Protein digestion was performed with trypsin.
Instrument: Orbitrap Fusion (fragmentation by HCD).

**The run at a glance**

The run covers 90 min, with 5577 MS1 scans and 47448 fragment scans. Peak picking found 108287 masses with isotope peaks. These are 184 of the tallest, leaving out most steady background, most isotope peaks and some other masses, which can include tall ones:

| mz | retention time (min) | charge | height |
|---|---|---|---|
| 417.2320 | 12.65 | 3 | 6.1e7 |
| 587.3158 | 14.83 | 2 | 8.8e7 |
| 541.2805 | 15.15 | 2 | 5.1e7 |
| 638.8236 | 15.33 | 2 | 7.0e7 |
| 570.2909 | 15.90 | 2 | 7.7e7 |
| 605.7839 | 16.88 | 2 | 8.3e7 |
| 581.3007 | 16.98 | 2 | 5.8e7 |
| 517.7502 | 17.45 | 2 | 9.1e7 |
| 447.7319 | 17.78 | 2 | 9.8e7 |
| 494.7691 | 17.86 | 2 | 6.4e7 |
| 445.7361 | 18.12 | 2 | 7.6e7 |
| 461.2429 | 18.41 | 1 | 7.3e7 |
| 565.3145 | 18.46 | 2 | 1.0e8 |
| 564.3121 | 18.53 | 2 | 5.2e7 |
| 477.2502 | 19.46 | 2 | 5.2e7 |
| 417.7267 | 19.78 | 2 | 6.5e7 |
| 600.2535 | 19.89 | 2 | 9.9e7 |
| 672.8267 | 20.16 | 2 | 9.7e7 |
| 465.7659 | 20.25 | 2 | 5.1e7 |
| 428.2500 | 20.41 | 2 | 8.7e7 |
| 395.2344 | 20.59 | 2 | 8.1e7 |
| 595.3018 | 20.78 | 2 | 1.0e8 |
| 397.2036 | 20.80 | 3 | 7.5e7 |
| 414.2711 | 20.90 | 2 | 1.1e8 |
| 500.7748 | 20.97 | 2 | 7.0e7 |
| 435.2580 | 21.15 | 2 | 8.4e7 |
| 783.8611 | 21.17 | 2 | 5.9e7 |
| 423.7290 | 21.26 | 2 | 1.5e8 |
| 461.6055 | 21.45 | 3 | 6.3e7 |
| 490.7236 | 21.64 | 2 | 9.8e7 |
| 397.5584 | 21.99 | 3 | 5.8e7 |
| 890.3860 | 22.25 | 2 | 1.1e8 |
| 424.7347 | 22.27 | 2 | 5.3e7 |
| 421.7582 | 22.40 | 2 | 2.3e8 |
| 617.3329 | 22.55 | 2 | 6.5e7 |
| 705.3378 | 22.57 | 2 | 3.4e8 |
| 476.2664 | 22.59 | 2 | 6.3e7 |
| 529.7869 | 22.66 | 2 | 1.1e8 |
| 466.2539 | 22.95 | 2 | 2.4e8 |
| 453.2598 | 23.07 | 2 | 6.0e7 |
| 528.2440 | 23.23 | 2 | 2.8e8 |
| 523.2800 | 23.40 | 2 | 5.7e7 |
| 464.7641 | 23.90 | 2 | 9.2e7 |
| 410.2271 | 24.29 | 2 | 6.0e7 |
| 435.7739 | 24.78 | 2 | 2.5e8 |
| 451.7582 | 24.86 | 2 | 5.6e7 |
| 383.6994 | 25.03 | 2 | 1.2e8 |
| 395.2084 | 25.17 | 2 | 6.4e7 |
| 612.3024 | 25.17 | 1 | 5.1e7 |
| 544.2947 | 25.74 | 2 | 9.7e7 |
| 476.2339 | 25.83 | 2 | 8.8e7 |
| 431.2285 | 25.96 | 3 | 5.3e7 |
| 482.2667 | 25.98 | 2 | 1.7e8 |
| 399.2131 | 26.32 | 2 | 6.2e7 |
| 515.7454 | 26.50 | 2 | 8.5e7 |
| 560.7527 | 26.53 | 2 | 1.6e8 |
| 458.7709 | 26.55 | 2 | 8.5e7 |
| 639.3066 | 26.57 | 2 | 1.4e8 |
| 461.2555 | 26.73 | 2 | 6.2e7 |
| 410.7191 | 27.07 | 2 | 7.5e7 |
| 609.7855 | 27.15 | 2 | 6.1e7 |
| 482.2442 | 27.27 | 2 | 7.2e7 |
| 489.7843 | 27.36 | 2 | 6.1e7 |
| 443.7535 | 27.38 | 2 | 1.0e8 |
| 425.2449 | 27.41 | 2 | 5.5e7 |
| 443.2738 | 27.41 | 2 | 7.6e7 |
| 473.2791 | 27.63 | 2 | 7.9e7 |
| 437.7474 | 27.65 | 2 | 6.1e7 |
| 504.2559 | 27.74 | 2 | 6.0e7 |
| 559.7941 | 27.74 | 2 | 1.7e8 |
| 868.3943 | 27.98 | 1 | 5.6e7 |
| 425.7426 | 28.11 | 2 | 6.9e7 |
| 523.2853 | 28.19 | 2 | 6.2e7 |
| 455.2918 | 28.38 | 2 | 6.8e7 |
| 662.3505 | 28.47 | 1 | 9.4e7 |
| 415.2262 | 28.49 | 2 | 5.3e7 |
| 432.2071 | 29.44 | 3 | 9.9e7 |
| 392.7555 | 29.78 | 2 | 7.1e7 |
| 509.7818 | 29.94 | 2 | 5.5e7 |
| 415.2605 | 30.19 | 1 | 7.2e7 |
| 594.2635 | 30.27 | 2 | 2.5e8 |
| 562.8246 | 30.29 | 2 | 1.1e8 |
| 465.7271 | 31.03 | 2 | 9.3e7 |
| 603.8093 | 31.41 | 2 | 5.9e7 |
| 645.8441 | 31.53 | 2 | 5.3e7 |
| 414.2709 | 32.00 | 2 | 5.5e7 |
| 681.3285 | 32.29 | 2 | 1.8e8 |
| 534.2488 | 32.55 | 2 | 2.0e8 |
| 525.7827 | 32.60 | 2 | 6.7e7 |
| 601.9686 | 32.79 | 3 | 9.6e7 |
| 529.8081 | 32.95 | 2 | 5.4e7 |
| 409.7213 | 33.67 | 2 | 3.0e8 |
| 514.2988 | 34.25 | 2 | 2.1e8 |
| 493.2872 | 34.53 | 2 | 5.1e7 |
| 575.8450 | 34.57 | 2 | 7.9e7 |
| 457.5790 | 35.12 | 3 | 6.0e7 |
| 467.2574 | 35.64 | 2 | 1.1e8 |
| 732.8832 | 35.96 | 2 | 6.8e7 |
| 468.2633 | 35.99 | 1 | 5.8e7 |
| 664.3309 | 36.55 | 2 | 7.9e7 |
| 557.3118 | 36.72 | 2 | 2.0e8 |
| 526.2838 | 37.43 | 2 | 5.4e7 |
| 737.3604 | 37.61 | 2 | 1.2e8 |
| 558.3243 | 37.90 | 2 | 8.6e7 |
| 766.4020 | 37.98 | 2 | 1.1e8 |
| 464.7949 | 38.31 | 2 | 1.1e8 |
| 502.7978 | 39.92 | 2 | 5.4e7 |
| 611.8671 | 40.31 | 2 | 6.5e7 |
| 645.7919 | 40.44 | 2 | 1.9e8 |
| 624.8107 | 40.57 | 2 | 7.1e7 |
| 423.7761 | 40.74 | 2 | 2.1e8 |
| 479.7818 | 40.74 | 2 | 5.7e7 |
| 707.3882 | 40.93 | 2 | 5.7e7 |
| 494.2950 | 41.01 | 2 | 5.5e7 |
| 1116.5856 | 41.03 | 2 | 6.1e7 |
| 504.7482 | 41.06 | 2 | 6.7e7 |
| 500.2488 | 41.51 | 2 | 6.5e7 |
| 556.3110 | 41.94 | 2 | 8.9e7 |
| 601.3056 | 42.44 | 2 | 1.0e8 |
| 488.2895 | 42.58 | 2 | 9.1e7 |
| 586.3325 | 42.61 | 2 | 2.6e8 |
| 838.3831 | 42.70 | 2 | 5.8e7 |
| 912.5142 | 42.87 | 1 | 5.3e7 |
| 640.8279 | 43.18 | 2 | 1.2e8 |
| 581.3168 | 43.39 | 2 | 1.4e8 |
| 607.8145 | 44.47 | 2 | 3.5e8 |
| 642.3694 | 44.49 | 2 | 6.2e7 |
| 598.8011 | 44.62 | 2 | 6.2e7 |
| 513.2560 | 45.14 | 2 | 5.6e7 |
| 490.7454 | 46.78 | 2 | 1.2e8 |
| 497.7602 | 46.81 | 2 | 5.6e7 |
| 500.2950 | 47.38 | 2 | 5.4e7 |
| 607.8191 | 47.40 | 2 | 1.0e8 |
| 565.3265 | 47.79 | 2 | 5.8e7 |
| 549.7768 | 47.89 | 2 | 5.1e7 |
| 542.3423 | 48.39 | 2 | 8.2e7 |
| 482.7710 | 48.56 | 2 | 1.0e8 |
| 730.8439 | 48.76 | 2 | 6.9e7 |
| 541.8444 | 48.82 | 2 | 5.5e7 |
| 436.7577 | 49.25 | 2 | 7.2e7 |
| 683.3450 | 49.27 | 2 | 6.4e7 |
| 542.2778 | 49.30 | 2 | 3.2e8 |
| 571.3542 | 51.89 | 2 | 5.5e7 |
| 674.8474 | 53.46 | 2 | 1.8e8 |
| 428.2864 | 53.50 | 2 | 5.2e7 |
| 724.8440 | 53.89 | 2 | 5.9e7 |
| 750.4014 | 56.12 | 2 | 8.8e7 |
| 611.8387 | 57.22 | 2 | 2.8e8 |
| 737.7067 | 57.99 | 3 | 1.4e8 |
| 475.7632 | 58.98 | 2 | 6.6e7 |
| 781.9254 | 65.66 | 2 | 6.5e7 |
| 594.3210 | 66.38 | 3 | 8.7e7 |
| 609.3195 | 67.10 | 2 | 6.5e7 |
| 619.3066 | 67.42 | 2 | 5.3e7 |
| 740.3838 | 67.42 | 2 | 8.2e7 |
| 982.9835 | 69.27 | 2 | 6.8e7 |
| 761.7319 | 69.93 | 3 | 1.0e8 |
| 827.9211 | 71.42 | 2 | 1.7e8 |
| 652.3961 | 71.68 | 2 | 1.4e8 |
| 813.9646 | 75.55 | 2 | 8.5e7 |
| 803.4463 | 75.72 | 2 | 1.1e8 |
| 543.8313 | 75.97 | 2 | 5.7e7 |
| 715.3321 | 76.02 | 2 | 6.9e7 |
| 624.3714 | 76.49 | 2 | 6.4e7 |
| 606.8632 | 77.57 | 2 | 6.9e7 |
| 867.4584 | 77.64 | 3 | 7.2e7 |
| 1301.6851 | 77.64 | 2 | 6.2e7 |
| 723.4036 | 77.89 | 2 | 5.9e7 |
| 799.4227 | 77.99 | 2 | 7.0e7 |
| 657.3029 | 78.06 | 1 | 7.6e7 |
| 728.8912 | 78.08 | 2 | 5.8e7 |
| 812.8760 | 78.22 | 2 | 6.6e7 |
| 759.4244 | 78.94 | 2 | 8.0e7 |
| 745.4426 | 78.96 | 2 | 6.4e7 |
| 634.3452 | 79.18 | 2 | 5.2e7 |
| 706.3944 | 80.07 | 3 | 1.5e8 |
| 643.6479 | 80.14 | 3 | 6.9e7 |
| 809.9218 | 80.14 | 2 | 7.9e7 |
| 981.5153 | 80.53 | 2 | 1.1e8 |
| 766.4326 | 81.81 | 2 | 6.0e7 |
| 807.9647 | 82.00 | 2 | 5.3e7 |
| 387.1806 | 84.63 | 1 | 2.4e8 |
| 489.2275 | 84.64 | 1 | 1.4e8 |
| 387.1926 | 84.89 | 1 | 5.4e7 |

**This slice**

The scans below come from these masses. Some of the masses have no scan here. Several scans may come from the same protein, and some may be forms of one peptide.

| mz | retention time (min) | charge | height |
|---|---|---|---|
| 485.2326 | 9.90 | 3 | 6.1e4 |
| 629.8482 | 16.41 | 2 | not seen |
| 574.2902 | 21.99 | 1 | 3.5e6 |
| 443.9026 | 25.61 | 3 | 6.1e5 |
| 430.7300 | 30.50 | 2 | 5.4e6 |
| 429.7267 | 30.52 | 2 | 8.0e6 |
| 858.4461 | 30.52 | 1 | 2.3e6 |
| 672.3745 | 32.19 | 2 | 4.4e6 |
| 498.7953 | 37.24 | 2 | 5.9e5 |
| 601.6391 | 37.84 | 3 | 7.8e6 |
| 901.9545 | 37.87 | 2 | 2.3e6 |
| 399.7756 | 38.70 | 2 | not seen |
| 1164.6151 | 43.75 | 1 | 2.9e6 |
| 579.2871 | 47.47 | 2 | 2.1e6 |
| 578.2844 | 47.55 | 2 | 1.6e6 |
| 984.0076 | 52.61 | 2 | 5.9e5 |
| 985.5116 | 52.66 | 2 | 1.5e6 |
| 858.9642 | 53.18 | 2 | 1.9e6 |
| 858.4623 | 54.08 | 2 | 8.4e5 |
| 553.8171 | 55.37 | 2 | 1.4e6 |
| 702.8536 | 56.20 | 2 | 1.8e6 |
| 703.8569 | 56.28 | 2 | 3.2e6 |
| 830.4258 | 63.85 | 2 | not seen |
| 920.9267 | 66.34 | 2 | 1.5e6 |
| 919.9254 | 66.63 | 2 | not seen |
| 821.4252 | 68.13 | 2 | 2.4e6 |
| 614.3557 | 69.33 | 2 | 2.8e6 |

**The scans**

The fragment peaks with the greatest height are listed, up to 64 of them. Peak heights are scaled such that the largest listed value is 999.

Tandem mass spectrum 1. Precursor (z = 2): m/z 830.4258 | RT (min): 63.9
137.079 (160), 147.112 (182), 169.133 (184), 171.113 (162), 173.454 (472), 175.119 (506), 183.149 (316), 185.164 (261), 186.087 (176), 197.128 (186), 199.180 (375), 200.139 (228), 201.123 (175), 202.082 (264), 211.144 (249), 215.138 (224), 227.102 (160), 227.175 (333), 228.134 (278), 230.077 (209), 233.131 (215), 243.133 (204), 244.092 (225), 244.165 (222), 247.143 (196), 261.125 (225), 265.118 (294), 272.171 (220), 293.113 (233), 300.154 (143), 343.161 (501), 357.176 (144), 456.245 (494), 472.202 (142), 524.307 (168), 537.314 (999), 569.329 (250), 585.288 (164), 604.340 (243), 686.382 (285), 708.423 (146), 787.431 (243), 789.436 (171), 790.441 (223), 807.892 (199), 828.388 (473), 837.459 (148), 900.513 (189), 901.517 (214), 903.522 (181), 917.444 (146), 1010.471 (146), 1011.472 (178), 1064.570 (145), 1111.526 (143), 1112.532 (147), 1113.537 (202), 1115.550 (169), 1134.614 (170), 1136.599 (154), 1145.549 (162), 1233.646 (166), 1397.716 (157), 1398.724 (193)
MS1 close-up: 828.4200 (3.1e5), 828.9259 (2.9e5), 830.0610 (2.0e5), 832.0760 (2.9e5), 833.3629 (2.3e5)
Best candidate: none found

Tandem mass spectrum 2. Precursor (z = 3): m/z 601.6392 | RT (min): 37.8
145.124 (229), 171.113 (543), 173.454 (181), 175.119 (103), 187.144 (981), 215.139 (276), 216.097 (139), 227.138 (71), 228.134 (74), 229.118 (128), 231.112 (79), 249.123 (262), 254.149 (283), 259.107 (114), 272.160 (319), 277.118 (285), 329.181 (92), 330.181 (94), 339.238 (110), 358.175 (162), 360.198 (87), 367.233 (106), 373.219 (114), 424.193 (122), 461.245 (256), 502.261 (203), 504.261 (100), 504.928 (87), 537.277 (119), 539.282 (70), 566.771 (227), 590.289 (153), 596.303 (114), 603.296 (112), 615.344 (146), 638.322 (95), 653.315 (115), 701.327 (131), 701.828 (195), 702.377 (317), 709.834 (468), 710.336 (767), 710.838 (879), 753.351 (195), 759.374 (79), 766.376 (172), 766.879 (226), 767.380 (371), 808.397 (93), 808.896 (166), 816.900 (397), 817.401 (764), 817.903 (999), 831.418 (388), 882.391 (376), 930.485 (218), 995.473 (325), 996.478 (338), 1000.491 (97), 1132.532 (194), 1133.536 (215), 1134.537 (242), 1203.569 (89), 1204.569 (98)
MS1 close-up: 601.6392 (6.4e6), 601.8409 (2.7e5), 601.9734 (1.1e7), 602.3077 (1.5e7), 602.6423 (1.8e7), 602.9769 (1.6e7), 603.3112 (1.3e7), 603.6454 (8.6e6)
Best candidate: GITINTAHIEYETANR, probability 0.99
Fragment annotation:
817.903 y14++ 13C2
710.838 y12++ 13C2
710.336 y12++ 13C
817.401 y14++ 13C
171.113 b2
709.834 y12++
816.900 y14++
882.391 y7
767.380 y13++ 13C2
996.478 y8 13C
995.473 y8
272.160 b3
254.149 b3-H2O
461.245 y4
1134.537 y9 13C2
566.771 y9++
766.879 y13++ 13C
1133.536 y9 13C
753.351 y6
701.828 y12-NH3++ 13C
1132.532 y9
766.376 y13++
590.289 y5
701.327 y12-NH3++
424.193 int NTAH
367.233 b4-H2O
175.119 y1
1204.569 y10 13C
329.181 int TIN
1203.569 y10
360.198 y3

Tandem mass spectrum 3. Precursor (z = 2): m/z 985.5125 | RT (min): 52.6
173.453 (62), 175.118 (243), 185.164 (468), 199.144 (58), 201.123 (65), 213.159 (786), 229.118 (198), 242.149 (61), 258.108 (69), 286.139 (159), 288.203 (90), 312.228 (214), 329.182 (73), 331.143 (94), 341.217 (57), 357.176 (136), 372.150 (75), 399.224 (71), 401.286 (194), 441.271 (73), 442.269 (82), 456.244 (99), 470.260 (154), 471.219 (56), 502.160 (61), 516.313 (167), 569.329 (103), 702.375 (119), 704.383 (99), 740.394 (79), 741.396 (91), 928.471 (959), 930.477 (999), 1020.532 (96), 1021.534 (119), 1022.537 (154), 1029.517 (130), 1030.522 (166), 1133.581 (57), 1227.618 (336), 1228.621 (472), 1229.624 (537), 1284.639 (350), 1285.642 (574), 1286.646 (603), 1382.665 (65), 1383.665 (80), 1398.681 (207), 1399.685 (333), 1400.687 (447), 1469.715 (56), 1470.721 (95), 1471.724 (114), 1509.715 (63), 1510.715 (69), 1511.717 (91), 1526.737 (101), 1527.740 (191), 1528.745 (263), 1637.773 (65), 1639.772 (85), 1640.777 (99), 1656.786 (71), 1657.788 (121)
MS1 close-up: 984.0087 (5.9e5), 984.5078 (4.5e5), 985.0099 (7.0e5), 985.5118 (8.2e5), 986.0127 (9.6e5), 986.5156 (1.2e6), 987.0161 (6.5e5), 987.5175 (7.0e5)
Best candidate: IVVEGANGPTTPEADDILR isolated at M+3, probability 0.99
Fragment annotation:
928.471 y8
213.159 b2
1286.646 y12 13C2
1285.642 y12 13C
1229.624 y11 13C2
1228.621 y11 13C
185.164 a2
1400.687 y13 13C2
1284.639 y12
1227.618 y11
1399.685 y13 13C
1528.745 y15 13C2
175.118 y1
312.228 b3
1398.681 y13
401.286 y3
1527.740 y15 13C
516.313 y4
1030.522 y9 13C
286.139 int VEG
1022.537 b11-H2O 13C
357.176 int VEGA
1029.517 y9
702.375 y6
1021.534 b11-H2O
1471.724 y14 13C2
569.329 b6
1526.737 y15
1470.721 y14 13C
1511.717 y15-NH3 13C2
741.396 b8 13C
288.203 y2
740.394 b8
372.150 int EGAN
441.271 b4
258.108 int EGA
1510.715 y15-NH3 13C
1637.773 y16-H2O
1509.715 y15-NH3
1469.715 y14

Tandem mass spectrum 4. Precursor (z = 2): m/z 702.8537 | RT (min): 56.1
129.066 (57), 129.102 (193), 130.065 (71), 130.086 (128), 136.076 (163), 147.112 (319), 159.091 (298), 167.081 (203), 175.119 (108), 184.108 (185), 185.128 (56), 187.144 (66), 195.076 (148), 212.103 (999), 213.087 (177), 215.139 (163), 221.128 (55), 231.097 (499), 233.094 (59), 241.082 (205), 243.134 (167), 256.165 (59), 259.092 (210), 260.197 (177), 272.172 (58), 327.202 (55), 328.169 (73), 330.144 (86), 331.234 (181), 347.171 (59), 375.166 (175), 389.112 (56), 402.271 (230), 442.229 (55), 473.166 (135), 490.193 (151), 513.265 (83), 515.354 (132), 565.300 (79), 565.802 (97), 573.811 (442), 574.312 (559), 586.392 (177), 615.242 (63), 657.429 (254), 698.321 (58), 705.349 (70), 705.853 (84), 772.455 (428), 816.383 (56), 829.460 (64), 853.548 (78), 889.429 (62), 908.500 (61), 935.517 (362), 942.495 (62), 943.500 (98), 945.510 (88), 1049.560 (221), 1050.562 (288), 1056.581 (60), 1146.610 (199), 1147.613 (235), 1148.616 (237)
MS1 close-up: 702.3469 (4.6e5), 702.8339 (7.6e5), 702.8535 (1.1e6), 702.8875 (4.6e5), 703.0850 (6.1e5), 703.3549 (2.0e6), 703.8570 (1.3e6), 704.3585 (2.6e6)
Best candidate: EEPNYDAALAALK, probability 0.99
Fragment annotation:
212.103 int PN
574.312 y11++ 13C
231.097 a2
573.811 y11++
772.455 y8
935.517 y9
147.112 y1
1050.562 y10 13C
657.429 y7
1148.616 y11 13C2
1147.613 y11 13C
402.271 y4
1049.560 y10
259.092 b2
241.082 b2-H2O
1146.610 y11
129.102 y1-H2O
184.108 int PN-CO
331.234 y3
260.197 y2
586.392 y6
375.166 int PNY
136.076 Y immonium
490.193 int PNYD
515.354 y5
130.086 y1-NH3
565.802 y11-NH3++ 13C
565.300 y11-NH3++
615.242 b5-H2O
256.165 int AAL
185.128 int AL
327.202 int AALA

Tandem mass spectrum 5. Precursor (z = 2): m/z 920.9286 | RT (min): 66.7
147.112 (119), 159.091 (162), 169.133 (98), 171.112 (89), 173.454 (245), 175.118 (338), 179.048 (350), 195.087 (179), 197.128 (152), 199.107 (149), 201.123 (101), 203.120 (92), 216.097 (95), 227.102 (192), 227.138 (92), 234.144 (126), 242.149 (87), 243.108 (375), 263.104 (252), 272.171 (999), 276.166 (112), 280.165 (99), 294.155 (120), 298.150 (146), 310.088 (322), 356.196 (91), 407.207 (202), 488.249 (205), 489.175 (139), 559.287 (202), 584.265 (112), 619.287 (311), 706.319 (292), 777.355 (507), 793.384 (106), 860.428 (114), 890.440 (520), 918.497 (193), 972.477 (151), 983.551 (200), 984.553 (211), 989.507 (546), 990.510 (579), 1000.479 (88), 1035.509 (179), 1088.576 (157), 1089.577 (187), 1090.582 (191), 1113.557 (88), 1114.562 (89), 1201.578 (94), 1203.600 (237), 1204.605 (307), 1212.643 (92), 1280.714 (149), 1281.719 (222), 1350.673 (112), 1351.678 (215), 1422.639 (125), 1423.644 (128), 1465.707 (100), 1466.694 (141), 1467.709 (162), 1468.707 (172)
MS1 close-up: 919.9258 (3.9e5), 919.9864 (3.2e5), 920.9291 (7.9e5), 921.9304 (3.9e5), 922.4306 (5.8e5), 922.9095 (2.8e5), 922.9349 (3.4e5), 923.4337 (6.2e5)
Best candidate: AGNMDFDVVIASPDTMR isolated at M+2, probability 0.99
Fragment annotation:
990.510 y9 13C
989.507 y9
890.440 y8
777.355 y7
243.108 b3
175.118 y1
619.287 y5
1204.605 y11 13C
706.319 y6
1203.600 y11
1351.678 y12 13C
407.207 y3
1090.582 y10 13C2
1089.577 y10 13C
1088.576 y10
972.477 y9-NH3
489.175 b5
1350.673 y12
1465.707 y13

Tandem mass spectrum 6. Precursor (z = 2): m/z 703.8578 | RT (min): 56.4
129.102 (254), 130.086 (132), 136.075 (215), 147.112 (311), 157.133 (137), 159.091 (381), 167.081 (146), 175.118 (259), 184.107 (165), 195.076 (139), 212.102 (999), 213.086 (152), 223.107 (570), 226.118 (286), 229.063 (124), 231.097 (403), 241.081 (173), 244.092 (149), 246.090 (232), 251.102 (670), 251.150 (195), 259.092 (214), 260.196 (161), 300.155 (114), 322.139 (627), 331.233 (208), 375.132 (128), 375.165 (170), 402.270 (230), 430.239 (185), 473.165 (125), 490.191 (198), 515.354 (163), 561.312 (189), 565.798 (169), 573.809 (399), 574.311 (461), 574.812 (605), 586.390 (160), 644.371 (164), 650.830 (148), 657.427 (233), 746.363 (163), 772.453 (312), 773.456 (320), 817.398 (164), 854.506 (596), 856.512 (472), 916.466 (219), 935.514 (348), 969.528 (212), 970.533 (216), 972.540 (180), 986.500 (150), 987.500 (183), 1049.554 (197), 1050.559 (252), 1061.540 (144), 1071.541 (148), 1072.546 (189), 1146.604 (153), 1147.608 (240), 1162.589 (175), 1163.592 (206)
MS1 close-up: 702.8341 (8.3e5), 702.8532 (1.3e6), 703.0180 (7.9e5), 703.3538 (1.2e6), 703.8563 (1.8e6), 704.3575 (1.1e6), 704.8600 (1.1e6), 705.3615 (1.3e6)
Best candidate: EEPNYDAALAALK isolated at M+2, probability 0.99
Fragment annotation:
574.812 y11++ 13C2
574.311 y11++ 13C
231.097 a2
573.809 y11++
935.514 y9
773.456 y8 13C
772.453 y8
147.112 y1
129.102 y1-H2O
1050.559 y10 13C
1147.608 y11 13C
657.427 y7
402.270 y4
136.075 Y immonium
259.092 b2
331.233 y3
490.191 int PNYD
1049.554 y10
241.081 b2-H2O
375.165 int PNY
515.354 y5
260.196 y2
586.390 y6
1146.604 y11
130.086 y1-NH3

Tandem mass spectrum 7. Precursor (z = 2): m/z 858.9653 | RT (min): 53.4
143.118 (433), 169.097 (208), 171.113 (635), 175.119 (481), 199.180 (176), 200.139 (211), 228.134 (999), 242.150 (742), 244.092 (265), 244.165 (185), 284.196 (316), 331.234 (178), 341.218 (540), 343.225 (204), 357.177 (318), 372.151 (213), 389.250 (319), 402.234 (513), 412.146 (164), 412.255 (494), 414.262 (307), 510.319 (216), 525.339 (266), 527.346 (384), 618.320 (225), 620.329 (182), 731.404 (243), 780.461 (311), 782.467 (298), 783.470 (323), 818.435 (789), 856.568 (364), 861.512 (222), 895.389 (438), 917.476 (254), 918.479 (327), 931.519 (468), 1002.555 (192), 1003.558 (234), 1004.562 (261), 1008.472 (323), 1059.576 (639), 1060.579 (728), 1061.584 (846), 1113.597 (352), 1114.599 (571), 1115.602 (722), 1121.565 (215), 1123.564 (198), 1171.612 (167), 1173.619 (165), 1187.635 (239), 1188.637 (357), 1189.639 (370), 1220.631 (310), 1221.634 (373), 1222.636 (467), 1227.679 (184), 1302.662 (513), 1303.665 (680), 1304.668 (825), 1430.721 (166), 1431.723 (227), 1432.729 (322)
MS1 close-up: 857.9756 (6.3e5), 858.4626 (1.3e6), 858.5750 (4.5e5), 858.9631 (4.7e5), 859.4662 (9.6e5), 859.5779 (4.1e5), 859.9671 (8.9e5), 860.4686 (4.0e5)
Best candidate: AVIQDQGALSLNDTLR isolated at M+3, probability 0.99
Fragment annotation:
1061.584 y10 13C2
1304.668 y12 13C2
818.435 y7
242.150 int GAL
1060.579 y10 13C
1303.665 y12 13C
1059.576 y10
171.113 b2
341.218 int VIQ
1302.662 y12
412.255 b4
175.119 y1
931.519 y8
143.118 a2
1189.639 y11 13C2
1188.637 y11 13C
1432.729 y13 13C2
389.250 y3
357.177 int IQD
284.196 b3
1004.562 y9 13C2
731.404 y6
1187.635 y11
1003.558 y9 13C
1431.723 y13 13C
618.320 y5
372.151 int QDQ
1002.555 y9
1430.721 y13

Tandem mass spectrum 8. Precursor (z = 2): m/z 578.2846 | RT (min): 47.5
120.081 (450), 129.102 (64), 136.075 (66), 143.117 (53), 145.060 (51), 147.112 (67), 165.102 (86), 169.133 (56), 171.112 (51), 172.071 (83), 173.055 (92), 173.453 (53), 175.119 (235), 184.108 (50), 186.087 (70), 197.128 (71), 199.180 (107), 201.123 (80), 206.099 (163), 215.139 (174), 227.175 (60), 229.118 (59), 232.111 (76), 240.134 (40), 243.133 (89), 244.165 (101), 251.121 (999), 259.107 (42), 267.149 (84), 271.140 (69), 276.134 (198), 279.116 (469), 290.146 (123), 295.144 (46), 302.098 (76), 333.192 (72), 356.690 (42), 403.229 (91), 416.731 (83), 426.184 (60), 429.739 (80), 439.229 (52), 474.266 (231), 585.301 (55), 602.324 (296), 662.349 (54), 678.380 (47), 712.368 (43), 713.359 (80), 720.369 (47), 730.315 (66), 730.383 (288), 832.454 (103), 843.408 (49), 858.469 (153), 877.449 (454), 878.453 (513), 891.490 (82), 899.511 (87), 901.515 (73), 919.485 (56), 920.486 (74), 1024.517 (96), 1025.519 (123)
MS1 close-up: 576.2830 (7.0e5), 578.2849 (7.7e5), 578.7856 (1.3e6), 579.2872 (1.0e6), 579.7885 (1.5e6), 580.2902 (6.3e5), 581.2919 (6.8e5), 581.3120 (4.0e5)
Best candidate: MFFQQAIDR, probability 0.99
Fragment annotation:
251.121 a2
279.116 b2
877.449 y7
120.081 F immonium
602.324 y5
730.383 y6
175.119 y1
474.266 y4
276.134 int FQ
1025.519 y8 13C
290.146 y2
1024.517 y8
403.229 y3
267.149 int FF-CO
713.359 y6-NH3
201.123 int ID-CO
426.184 b3
229.118 int ID
585.301 y5-NH3
439.229 y7++
295.144 int FF
712.368 y6-H2O
356.690 y6-H2O++

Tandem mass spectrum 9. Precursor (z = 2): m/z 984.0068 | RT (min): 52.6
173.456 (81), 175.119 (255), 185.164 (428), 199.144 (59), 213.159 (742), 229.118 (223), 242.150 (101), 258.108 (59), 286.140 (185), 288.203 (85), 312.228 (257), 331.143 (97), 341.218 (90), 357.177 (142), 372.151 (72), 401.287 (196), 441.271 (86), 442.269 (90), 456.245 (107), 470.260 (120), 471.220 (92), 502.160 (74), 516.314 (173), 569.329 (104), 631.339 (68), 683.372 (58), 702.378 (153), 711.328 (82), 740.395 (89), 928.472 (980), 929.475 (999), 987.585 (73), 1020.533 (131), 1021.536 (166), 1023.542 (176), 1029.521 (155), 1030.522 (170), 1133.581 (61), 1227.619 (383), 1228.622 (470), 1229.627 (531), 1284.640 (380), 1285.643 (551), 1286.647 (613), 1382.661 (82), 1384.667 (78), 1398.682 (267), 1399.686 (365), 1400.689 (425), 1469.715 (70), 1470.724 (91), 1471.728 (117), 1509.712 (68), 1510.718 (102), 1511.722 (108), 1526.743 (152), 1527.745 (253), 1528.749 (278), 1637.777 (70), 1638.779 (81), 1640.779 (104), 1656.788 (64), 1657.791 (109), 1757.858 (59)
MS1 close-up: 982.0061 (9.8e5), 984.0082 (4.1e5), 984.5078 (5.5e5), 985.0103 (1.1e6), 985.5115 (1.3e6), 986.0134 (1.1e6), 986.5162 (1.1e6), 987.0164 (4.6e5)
Best candidate: IVVEGANGPTTPEADDILR, probability 0.99
Fragment annotation:
929.475 y8 13C
928.472 y8
213.159 b2
1286.647 y12 13C2
1285.643 y12 13C
1229.627 y11 13C2
1228.622 y11 13C
185.164 a2
1400.689 y13 13C2
1227.619 y11
1284.640 y12
1399.686 y13 13C
1528.749 y15 13C2
1398.682 y13
312.228 b3
175.119 y1
1527.745 y15 13C
229.118 int VE
401.287 y3
286.140 int VEG
516.314 y4
1030.522 y9 13C
1021.536 b11-H2O
1029.521 y9
702.378 y6
1526.743 y15
357.177 int VEGA
1471.728 y14 13C2
1511.722 y15-NH3 13C2
569.329 b6
1510.718 y15-NH3 13C
1470.724 y14 13C
740.395 b8
441.271 b4
288.203 y2
1638.779 y16-H2O 13C
372.151 int EGAN
1637.777 y16-H2O
1469.715 y14
1509.712 y15-NH3
631.339 y5
258.108 int EGA
199.144 int VV
683.372 b7

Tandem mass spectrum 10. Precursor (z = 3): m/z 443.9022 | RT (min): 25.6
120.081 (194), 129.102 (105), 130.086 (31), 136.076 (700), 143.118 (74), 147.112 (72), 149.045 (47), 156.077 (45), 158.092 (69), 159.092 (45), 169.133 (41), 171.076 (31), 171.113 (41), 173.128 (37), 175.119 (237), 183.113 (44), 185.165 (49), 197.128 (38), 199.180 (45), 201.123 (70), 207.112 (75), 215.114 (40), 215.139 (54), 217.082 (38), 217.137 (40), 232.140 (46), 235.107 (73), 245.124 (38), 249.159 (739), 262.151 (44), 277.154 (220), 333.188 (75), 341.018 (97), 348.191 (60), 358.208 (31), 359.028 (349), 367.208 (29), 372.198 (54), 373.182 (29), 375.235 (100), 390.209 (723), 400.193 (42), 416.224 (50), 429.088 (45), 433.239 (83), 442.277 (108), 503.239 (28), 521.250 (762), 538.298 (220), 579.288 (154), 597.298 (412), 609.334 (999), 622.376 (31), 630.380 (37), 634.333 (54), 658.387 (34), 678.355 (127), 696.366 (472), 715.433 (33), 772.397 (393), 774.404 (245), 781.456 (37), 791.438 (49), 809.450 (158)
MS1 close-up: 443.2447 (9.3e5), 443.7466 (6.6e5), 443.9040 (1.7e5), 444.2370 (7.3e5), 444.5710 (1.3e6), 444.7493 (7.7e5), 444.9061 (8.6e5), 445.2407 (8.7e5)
Best candidate: EVRPDVIMGTGR, probability 0.99
Fragment annotation:
521.250 y5
390.209 y4
696.366 b6
597.298 b5
175.119 y1
809.450 b7
579.288 b5-H2O
678.355 b6-H2O
333.188 y3
201.123 a2
158.092 y1-NH3
372.198 y4-H2O
634.333 y6
791.438 b7-H2O
232.140 y2
215.114 y2-NH3
781.456 a7
373.182 y4-NH3
367.208 y7++
503.239 y5-H2O
Probably mixed in: IYAYLSR, charge 2, m/z 443.24; its peaks: y2 262.151, b2 277.154, b3 348.191, y3 375.235, y4 538.298, y5 609.334, y6 772.397

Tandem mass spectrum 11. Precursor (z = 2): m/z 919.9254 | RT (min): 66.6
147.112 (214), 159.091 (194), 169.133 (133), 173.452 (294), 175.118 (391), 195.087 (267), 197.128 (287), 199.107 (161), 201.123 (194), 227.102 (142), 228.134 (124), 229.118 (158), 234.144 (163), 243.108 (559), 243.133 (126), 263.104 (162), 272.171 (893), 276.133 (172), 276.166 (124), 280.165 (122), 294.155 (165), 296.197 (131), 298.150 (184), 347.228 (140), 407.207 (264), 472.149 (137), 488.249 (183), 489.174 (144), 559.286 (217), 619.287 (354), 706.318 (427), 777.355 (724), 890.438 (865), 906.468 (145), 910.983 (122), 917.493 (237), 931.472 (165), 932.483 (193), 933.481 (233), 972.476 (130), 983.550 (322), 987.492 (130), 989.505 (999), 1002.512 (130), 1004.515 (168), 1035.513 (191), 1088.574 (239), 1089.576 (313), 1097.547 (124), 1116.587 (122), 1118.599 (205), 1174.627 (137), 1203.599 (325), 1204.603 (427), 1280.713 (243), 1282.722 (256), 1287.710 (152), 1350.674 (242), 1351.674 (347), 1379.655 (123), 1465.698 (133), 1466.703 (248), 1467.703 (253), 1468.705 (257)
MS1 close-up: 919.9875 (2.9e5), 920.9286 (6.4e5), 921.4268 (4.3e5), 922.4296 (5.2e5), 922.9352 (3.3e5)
Best candidate: AGNMDFDVVIASPDTMR, probability 0.99
Fragment annotation:
989.505 y9
890.438 y8
777.355 y7
243.108 b3
706.318 y6
1204.603 y11 13C
175.118 y1
619.287 y5
1351.674 y12 13C
1203.599 y11
1089.576 y10 13C
407.207 y3
1350.674 y12
1088.574 y10
489.174 b5
472.149 b5-NH3
1465.698 y13
972.476 y9-NH3

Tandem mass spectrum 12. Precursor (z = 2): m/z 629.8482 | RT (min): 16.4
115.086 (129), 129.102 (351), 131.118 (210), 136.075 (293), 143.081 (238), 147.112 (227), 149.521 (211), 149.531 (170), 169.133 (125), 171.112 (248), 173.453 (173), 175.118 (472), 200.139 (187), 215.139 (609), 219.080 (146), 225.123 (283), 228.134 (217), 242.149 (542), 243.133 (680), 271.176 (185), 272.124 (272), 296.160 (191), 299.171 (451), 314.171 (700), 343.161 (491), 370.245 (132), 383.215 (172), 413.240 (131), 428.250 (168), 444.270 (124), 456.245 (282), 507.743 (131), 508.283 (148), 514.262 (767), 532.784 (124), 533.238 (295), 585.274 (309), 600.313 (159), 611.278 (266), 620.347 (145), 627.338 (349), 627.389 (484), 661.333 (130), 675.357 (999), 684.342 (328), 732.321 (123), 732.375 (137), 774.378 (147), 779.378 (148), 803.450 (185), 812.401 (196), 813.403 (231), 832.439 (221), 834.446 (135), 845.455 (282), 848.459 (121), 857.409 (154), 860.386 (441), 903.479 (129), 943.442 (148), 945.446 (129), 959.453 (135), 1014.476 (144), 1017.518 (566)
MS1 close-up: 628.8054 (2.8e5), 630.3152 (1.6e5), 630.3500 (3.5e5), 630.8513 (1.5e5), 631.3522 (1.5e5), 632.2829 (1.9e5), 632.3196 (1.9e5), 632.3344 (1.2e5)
Best candidate: AAEALKPAGQFR, probability 0.85
Fragment annotation:
675.357 y6
343.161 b4
175.118 y1
456.245 b5
272.124 b3
143.081 b2
803.450 y7
428.250 a5
115.086 a2
Probably mixed in: ELAMQVSDHAR, charge 2, m/z 628.81; its peaks: b2 243.133, b3 314.171, y3 383.215, y5 585.274, y6 684.342, y7 812.401, y8 943.442, y9 1014.476

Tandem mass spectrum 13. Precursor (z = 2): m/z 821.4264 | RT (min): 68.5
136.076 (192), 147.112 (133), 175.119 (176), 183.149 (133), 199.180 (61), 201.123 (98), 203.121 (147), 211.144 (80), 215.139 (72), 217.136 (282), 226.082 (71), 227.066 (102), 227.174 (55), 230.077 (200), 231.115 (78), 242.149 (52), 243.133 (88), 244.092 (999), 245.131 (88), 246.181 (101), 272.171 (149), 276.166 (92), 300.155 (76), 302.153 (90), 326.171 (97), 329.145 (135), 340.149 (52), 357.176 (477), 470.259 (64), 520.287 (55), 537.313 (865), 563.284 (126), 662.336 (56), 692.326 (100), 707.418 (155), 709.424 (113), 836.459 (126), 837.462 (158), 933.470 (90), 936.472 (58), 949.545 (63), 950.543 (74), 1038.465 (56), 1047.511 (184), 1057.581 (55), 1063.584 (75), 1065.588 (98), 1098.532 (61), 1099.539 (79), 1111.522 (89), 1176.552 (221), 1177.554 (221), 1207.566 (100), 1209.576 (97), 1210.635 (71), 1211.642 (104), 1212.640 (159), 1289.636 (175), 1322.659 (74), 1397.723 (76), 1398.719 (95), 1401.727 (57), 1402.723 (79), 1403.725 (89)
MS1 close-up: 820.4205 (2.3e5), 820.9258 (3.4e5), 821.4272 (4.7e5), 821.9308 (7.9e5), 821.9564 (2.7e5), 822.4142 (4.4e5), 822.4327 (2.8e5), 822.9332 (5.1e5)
Best candidate: MLGEFNLEGIPPAPR isolated at M+1, probability 0.99
Fragment annotation:
537.313 y5
357.176 int NLE
217.136 a2
175.119 y1
837.462 y8 13C
707.418 y7
272.171 y2
836.459 y8
302.153 b3
245.131 b2
300.155 int LGE
1063.584 y10
950.543 y9 13C
949.545 y9
520.287 y5-NH3

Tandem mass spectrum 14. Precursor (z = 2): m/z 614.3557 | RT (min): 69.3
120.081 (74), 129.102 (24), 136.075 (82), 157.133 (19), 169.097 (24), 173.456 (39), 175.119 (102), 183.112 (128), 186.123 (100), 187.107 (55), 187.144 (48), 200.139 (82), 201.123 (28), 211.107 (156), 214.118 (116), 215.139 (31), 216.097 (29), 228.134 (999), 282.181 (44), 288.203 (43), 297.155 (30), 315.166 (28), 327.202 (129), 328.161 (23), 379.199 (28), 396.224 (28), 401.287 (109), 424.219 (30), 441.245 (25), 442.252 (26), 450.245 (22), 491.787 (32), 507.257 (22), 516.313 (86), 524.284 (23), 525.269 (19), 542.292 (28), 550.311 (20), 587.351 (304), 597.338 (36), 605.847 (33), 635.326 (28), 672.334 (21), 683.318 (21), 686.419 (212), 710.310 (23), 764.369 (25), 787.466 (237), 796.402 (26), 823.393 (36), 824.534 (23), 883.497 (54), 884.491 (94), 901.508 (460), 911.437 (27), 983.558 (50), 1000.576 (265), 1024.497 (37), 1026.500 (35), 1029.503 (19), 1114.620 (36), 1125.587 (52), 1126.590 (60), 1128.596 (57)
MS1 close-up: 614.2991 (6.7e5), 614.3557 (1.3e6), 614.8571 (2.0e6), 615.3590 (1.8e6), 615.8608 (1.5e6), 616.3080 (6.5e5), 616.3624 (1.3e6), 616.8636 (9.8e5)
Best candidate: LNVNTVADLLR, probability 0.99
Fragment annotation:
228.134 b2
901.508 y8
587.351 y5
1000.576 y9
787.466 y7
686.419 y6
211.107 b2-NH3
327.202 b3
183.112 int TV-H2O
214.118 int NV
401.287 y3
175.119 y1
186.123 int NV-CO
884.491 y8-NH3
516.313 y4
200.139 a2
883.497 y8-H2O
983.558 y9-NH3
288.203 y2
1114.620 y10
605.847 precursor-NH3++
491.787 y9-H2O++
297.155 int VNT-H2O
424.219 b4-NH3
216.097 int NT
542.292 b5
201.123 int TV
315.166 int VNT
442.252 y8-H2O++
441.245 b4
328.161 int NVN
524.284 b5-H2O
525.269 b5-NH3

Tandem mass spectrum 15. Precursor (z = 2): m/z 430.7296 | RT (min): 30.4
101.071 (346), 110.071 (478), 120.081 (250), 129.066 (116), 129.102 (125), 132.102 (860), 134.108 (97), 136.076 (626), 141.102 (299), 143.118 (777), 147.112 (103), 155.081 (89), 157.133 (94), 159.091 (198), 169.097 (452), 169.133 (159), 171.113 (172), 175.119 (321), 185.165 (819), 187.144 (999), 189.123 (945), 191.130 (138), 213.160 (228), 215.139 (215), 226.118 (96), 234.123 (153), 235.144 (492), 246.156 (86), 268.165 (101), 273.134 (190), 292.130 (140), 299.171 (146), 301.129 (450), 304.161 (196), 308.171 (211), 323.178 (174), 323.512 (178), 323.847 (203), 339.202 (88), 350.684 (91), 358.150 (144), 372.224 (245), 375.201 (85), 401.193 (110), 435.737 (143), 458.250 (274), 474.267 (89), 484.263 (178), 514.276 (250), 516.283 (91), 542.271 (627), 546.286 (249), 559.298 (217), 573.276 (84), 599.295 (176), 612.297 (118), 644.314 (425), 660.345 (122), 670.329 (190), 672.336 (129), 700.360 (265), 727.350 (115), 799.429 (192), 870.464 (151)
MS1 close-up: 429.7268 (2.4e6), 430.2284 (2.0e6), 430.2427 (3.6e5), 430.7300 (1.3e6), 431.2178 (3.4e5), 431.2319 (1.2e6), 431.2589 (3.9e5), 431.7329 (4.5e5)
Best candidate: TLADWPR isolated at M+2, probability 0.65
Fragment annotation:
187.144 a2
644.314 y5
175.119 y1
458.250 y3
215.139 b2
159.091 W immonium
268.165 b3-H2O
573.276 y4

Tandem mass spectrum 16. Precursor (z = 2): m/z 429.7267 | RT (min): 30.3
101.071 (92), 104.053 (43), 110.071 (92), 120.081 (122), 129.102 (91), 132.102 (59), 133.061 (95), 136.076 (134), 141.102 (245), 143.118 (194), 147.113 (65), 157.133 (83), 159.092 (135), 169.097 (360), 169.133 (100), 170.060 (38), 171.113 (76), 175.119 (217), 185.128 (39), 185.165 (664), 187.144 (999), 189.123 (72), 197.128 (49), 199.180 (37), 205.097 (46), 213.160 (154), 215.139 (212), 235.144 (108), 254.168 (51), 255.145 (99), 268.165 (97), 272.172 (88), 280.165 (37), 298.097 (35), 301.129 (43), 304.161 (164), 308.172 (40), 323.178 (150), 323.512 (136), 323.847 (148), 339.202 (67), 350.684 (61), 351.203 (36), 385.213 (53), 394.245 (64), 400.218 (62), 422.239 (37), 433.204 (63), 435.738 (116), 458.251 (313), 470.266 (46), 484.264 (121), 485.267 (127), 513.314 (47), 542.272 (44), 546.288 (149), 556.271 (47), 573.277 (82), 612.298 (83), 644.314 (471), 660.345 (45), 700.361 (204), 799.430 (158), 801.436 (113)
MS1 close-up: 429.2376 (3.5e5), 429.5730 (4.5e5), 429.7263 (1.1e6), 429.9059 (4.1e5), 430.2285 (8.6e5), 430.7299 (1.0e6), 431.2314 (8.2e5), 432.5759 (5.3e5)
Best candidate: TLADWPR, probability 0.99
Fragment annotation:
187.144 a2
644.314 y5
458.251 y3
175.119 y1
215.139 b2
159.092 W immonium
255.145 y2-NH3
268.165 b3-H2O
272.172 y2
573.277 y4
197.128 b2-H2O

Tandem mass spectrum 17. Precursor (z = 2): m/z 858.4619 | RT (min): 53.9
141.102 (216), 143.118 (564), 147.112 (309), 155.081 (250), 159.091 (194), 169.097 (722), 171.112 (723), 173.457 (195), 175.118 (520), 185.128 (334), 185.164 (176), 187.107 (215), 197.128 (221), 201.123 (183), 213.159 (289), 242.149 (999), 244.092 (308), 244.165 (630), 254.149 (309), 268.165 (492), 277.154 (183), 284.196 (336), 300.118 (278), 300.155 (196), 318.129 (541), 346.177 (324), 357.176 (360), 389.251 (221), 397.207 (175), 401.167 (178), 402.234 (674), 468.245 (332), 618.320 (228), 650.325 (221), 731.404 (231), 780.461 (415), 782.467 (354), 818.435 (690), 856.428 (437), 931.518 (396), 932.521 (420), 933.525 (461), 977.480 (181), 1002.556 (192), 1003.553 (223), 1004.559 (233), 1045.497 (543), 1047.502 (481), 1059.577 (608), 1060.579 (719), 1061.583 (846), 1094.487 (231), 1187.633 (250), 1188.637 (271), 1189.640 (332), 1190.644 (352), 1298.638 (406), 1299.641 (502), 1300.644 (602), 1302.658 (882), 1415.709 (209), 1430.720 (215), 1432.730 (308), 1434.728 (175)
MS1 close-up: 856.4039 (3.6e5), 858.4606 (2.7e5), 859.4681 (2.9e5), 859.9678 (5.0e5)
Best candidate: AVIQDQGALSLNDTLR isolated at M+2, probability 0.99
Fragment annotation:
242.149 int GAL
1302.658 y12
1061.583 y10 13C2
171.112 b2
1060.579 y10 13C
818.435 y7
1059.577 y10
143.118 a2
175.118 y1
933.525 y8 13C2
932.521 y8 13C
931.518 y8
357.176 int IQD
1190.644 y11 13C3
284.196 b3
1189.640 y11 13C2
1188.637 y11 13C
1187.633 y11
1004.559 y9 13C2
731.404 y6
618.320 y5
1003.553 y9 13C
389.251 y3
1430.720 y13
1002.556 y9

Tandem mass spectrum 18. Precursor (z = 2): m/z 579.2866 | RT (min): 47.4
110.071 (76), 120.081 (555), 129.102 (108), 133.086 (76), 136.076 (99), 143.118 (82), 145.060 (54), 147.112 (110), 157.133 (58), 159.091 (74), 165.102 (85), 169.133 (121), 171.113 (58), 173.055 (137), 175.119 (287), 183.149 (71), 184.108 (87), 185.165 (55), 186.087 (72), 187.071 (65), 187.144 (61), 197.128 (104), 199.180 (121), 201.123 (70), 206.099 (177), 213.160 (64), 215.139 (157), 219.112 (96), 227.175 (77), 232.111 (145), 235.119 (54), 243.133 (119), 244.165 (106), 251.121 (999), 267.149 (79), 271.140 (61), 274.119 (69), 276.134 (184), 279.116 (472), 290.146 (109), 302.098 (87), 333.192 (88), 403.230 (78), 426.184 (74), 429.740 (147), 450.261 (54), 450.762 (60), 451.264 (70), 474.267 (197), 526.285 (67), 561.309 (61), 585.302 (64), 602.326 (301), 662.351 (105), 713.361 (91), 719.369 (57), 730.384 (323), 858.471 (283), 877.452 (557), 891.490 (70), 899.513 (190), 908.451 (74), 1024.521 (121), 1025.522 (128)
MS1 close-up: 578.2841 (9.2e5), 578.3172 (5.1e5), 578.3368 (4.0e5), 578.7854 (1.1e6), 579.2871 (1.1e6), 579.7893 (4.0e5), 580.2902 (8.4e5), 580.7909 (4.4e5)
Best candidate: MFFQQAIDR isolated at M+2, probability 0.99
Fragment annotation:
251.121 a2
877.452 y7
120.081 F immonium
279.116 b2
730.384 y6
602.326 y5
175.119 y1
474.267 y4
276.134 int FQ
1025.522 y8 13C
1024.521 y8
290.146 y2
713.361 y6-NH3
403.230 y3
426.184 b3
585.302 y5-NH3

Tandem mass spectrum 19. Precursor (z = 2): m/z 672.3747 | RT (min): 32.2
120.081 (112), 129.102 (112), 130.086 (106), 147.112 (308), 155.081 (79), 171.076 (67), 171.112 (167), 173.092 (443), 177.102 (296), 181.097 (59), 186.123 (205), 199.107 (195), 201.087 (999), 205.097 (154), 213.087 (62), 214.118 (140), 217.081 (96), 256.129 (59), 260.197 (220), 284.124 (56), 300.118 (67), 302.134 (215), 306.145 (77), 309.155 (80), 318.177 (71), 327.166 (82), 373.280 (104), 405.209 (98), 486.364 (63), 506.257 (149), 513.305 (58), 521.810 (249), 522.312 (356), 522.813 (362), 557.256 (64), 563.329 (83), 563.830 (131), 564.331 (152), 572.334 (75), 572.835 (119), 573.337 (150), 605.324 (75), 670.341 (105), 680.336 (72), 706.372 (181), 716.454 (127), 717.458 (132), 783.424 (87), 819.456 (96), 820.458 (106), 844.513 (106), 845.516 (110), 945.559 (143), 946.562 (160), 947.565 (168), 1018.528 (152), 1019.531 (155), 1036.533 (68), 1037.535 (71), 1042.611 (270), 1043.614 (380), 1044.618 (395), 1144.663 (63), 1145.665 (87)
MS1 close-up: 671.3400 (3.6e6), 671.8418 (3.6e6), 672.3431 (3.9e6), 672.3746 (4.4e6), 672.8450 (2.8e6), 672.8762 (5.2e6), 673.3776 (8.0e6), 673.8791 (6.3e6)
Best candidate: AETPTQTEIIIK, probability 0.99
Fragment annotation:
201.087 b2
173.092 a2
147.112 y1
1042.611 y9
521.810 y9++
260.197 y2
302.134 b3
947.565 y8 13C2
946.562 y8 13C
945.559 y8
716.454 y6
129.102 y1-H2O
845.516 y7 13C
130.086 y1-NH3
844.513 y7
670.341 int PTQTEI
373.280 y3
563.329 y10-H2O++
327.166 int PTQ
309.155 int PTQ-H2O
572.334 y10++
557.256 int PTQTE
486.364 y4
284.124 b3-H2O

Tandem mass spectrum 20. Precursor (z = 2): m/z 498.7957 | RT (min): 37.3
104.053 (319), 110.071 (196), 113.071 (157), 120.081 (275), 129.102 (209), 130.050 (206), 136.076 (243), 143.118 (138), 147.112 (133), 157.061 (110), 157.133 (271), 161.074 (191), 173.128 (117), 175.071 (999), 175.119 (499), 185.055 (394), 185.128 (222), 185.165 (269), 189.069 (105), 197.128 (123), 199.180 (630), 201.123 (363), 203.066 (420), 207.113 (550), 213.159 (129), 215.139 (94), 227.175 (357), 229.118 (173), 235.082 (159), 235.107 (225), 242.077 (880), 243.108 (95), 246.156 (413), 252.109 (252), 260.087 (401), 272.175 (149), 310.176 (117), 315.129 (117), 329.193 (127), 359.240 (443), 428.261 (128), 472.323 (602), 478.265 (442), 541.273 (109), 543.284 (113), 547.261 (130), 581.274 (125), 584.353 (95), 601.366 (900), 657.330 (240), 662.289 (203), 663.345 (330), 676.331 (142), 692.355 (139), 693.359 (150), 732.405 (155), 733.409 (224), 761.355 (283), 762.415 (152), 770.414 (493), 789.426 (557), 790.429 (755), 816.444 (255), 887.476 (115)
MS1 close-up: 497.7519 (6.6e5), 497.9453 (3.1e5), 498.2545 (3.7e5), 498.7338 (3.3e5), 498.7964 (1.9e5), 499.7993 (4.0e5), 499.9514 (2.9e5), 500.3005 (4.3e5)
Best candidate: LLINDVGPR, probability 0.99
Fragment annotation:
199.180 a2
175.119 y1
770.414 y7
227.175 b2
657.330 y6
428.261 y4
329.193 y3
543.284 y5

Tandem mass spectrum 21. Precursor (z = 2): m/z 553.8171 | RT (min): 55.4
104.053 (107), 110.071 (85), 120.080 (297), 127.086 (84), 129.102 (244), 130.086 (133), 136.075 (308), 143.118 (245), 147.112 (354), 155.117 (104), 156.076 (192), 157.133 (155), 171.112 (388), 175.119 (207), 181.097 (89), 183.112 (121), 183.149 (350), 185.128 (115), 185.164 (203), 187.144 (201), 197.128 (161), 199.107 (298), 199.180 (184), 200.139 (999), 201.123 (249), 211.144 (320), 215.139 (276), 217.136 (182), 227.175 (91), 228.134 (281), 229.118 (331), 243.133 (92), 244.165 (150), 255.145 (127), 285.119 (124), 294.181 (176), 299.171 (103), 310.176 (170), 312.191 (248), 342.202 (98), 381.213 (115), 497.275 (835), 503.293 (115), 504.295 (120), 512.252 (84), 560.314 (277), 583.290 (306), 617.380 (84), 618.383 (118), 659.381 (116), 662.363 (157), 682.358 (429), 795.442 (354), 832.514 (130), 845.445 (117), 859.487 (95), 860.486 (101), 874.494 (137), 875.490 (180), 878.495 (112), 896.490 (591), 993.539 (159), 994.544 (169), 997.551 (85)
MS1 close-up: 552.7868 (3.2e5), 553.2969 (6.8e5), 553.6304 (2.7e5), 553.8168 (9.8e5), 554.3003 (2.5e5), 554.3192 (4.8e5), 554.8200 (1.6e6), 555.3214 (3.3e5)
Best candidate: LPTLVAMAYK, probability 0.99
Fragment annotation:
497.275 y9++
896.490 y8
682.358 y6
147.112 y1
795.442 y7
183.149 a2
211.144 b2
136.075 Y immonium
583.290 y5
312.191 b3
129.102 y1-H2O
294.181 b3-H2O
310.176 y2
994.544 y9 13C
993.539 y9
130.086 y1-NH3
381.213 y3
104.053 M immonium
512.252 y4

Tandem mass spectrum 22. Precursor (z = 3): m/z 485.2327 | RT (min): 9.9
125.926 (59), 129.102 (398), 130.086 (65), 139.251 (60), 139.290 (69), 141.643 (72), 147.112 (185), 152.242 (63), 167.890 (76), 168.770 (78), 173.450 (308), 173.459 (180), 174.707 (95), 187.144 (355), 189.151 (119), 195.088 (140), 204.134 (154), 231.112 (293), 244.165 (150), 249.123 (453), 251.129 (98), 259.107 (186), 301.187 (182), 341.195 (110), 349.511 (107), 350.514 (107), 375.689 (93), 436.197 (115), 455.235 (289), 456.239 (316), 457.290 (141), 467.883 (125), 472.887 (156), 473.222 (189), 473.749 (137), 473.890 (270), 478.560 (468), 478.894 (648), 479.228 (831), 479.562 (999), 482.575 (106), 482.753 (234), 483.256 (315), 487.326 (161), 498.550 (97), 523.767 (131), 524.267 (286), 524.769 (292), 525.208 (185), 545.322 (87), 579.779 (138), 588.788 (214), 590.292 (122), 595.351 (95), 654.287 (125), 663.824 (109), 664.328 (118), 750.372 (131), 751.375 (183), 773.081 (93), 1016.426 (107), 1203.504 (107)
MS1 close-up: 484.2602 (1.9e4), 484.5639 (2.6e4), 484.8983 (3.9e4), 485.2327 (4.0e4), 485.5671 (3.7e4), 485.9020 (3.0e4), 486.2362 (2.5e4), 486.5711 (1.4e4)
Best candidate: EFEHGNSGHRPGK isolated at M+2, probability 0.99
Fragment annotation:
479.562 precursor-NH3+++ 13C2
479.228 precursor-NH3+++ 13C
478.894 precursor-NH3+++
478.560 precursor-H2O+++
249.123 a2
129.102 y1-H2O
524.769 y10++ 13C2
455.235 y9++
524.267 y10++ 13C
259.107 b2-H2O
525.208 b4-H2O
147.112 y1
301.187 y3
204.134 y2
457.290 y4
579.779 y11-NH3++
523.767 y10++
349.511 y10+++
130.086 y1-NH3

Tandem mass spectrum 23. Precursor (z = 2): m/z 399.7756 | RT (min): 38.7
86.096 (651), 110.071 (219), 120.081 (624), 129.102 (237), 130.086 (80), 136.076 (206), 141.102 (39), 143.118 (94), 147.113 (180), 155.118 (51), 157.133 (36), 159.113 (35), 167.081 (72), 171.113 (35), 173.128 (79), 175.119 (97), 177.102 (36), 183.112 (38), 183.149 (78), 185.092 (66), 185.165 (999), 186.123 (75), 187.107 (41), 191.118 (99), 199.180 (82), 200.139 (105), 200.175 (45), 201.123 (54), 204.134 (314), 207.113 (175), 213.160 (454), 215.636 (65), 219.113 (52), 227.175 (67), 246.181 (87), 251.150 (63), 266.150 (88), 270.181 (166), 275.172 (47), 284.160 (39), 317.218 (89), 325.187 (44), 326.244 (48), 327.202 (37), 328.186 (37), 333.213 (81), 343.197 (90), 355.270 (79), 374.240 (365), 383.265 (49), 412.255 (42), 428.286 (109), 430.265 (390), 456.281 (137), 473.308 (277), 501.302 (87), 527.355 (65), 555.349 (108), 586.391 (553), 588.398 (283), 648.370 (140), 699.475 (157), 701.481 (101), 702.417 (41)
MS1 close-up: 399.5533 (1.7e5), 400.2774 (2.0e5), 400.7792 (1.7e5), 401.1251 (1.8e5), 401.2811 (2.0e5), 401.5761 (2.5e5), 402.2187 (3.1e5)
Best candidate: VLLVGLGK, probability 0.99
Fragment annotation:
185.165 a2
86.096 L/I immonium
586.391 y6
213.160 b2
374.240 y4
204.134 y2
473.308 y5
129.102 y1-H2O
147.113 y1
270.181 int LVG
699.475 y7
456.281 y5-NH3
143.118 int GL-CO
317.218 y3
199.180 int LL-CO
130.086 y1-NH3
186.123 y2-H2O
227.175 int LL
383.265 int LLVG
326.244 b3
187.107 y2-NH3
327.202 int VGLG
171.113 int GL

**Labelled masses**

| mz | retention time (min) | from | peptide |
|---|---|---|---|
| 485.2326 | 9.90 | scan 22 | EFEHGNSGHRPGK isolated at M+2 |
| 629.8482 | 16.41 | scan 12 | AAEALKPAGQFR |
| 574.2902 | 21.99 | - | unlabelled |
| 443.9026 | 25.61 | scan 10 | EVRPDVIMGTGR |
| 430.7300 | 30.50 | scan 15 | TLADWPR isolated at M+2 (uncertain) |
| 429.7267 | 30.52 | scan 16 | TLADWPR |
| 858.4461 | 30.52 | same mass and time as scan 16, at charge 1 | TLADWPR |
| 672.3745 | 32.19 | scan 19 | AETPTQTEIIIK |
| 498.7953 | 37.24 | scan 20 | LLINDVGPR |
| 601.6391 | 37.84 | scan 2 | GITINTAHIEYETANR |
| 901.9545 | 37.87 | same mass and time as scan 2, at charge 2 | GITINTAHIEYETANR |
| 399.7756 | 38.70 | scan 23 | VLLVGLGK |
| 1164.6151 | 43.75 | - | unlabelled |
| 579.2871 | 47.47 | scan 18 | MFFQQAIDR isolated at M+2 |
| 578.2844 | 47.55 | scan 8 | MFFQQAIDR |
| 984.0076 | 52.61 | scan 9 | IVVEGANGPTTPEADDILR |
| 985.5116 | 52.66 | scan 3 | IVVEGANGPTTPEADDILR isolated at M+3 |
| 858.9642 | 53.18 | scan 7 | AVIQDQGALSLNDTLR isolated at M+3 |
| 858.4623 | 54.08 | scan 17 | AVIQDQGALSLNDTLR isolated at M+2 |
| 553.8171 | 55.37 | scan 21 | LPTLVAMAYK |
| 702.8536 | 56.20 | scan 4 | EEPNYDAALAALK |
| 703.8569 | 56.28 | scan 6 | EEPNYDAALAALK isolated at M+2 |
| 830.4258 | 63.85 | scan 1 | unlabelled |
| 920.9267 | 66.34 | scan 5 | AGNMDFDVVIASPDTMR isolated at M+2 |
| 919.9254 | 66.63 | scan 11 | AGNMDFDVVIASPDTMR |
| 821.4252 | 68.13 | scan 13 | MLGEFNLEGIPPAPR isolated at M+1 |
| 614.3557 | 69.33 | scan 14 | LNVNTVADLLR |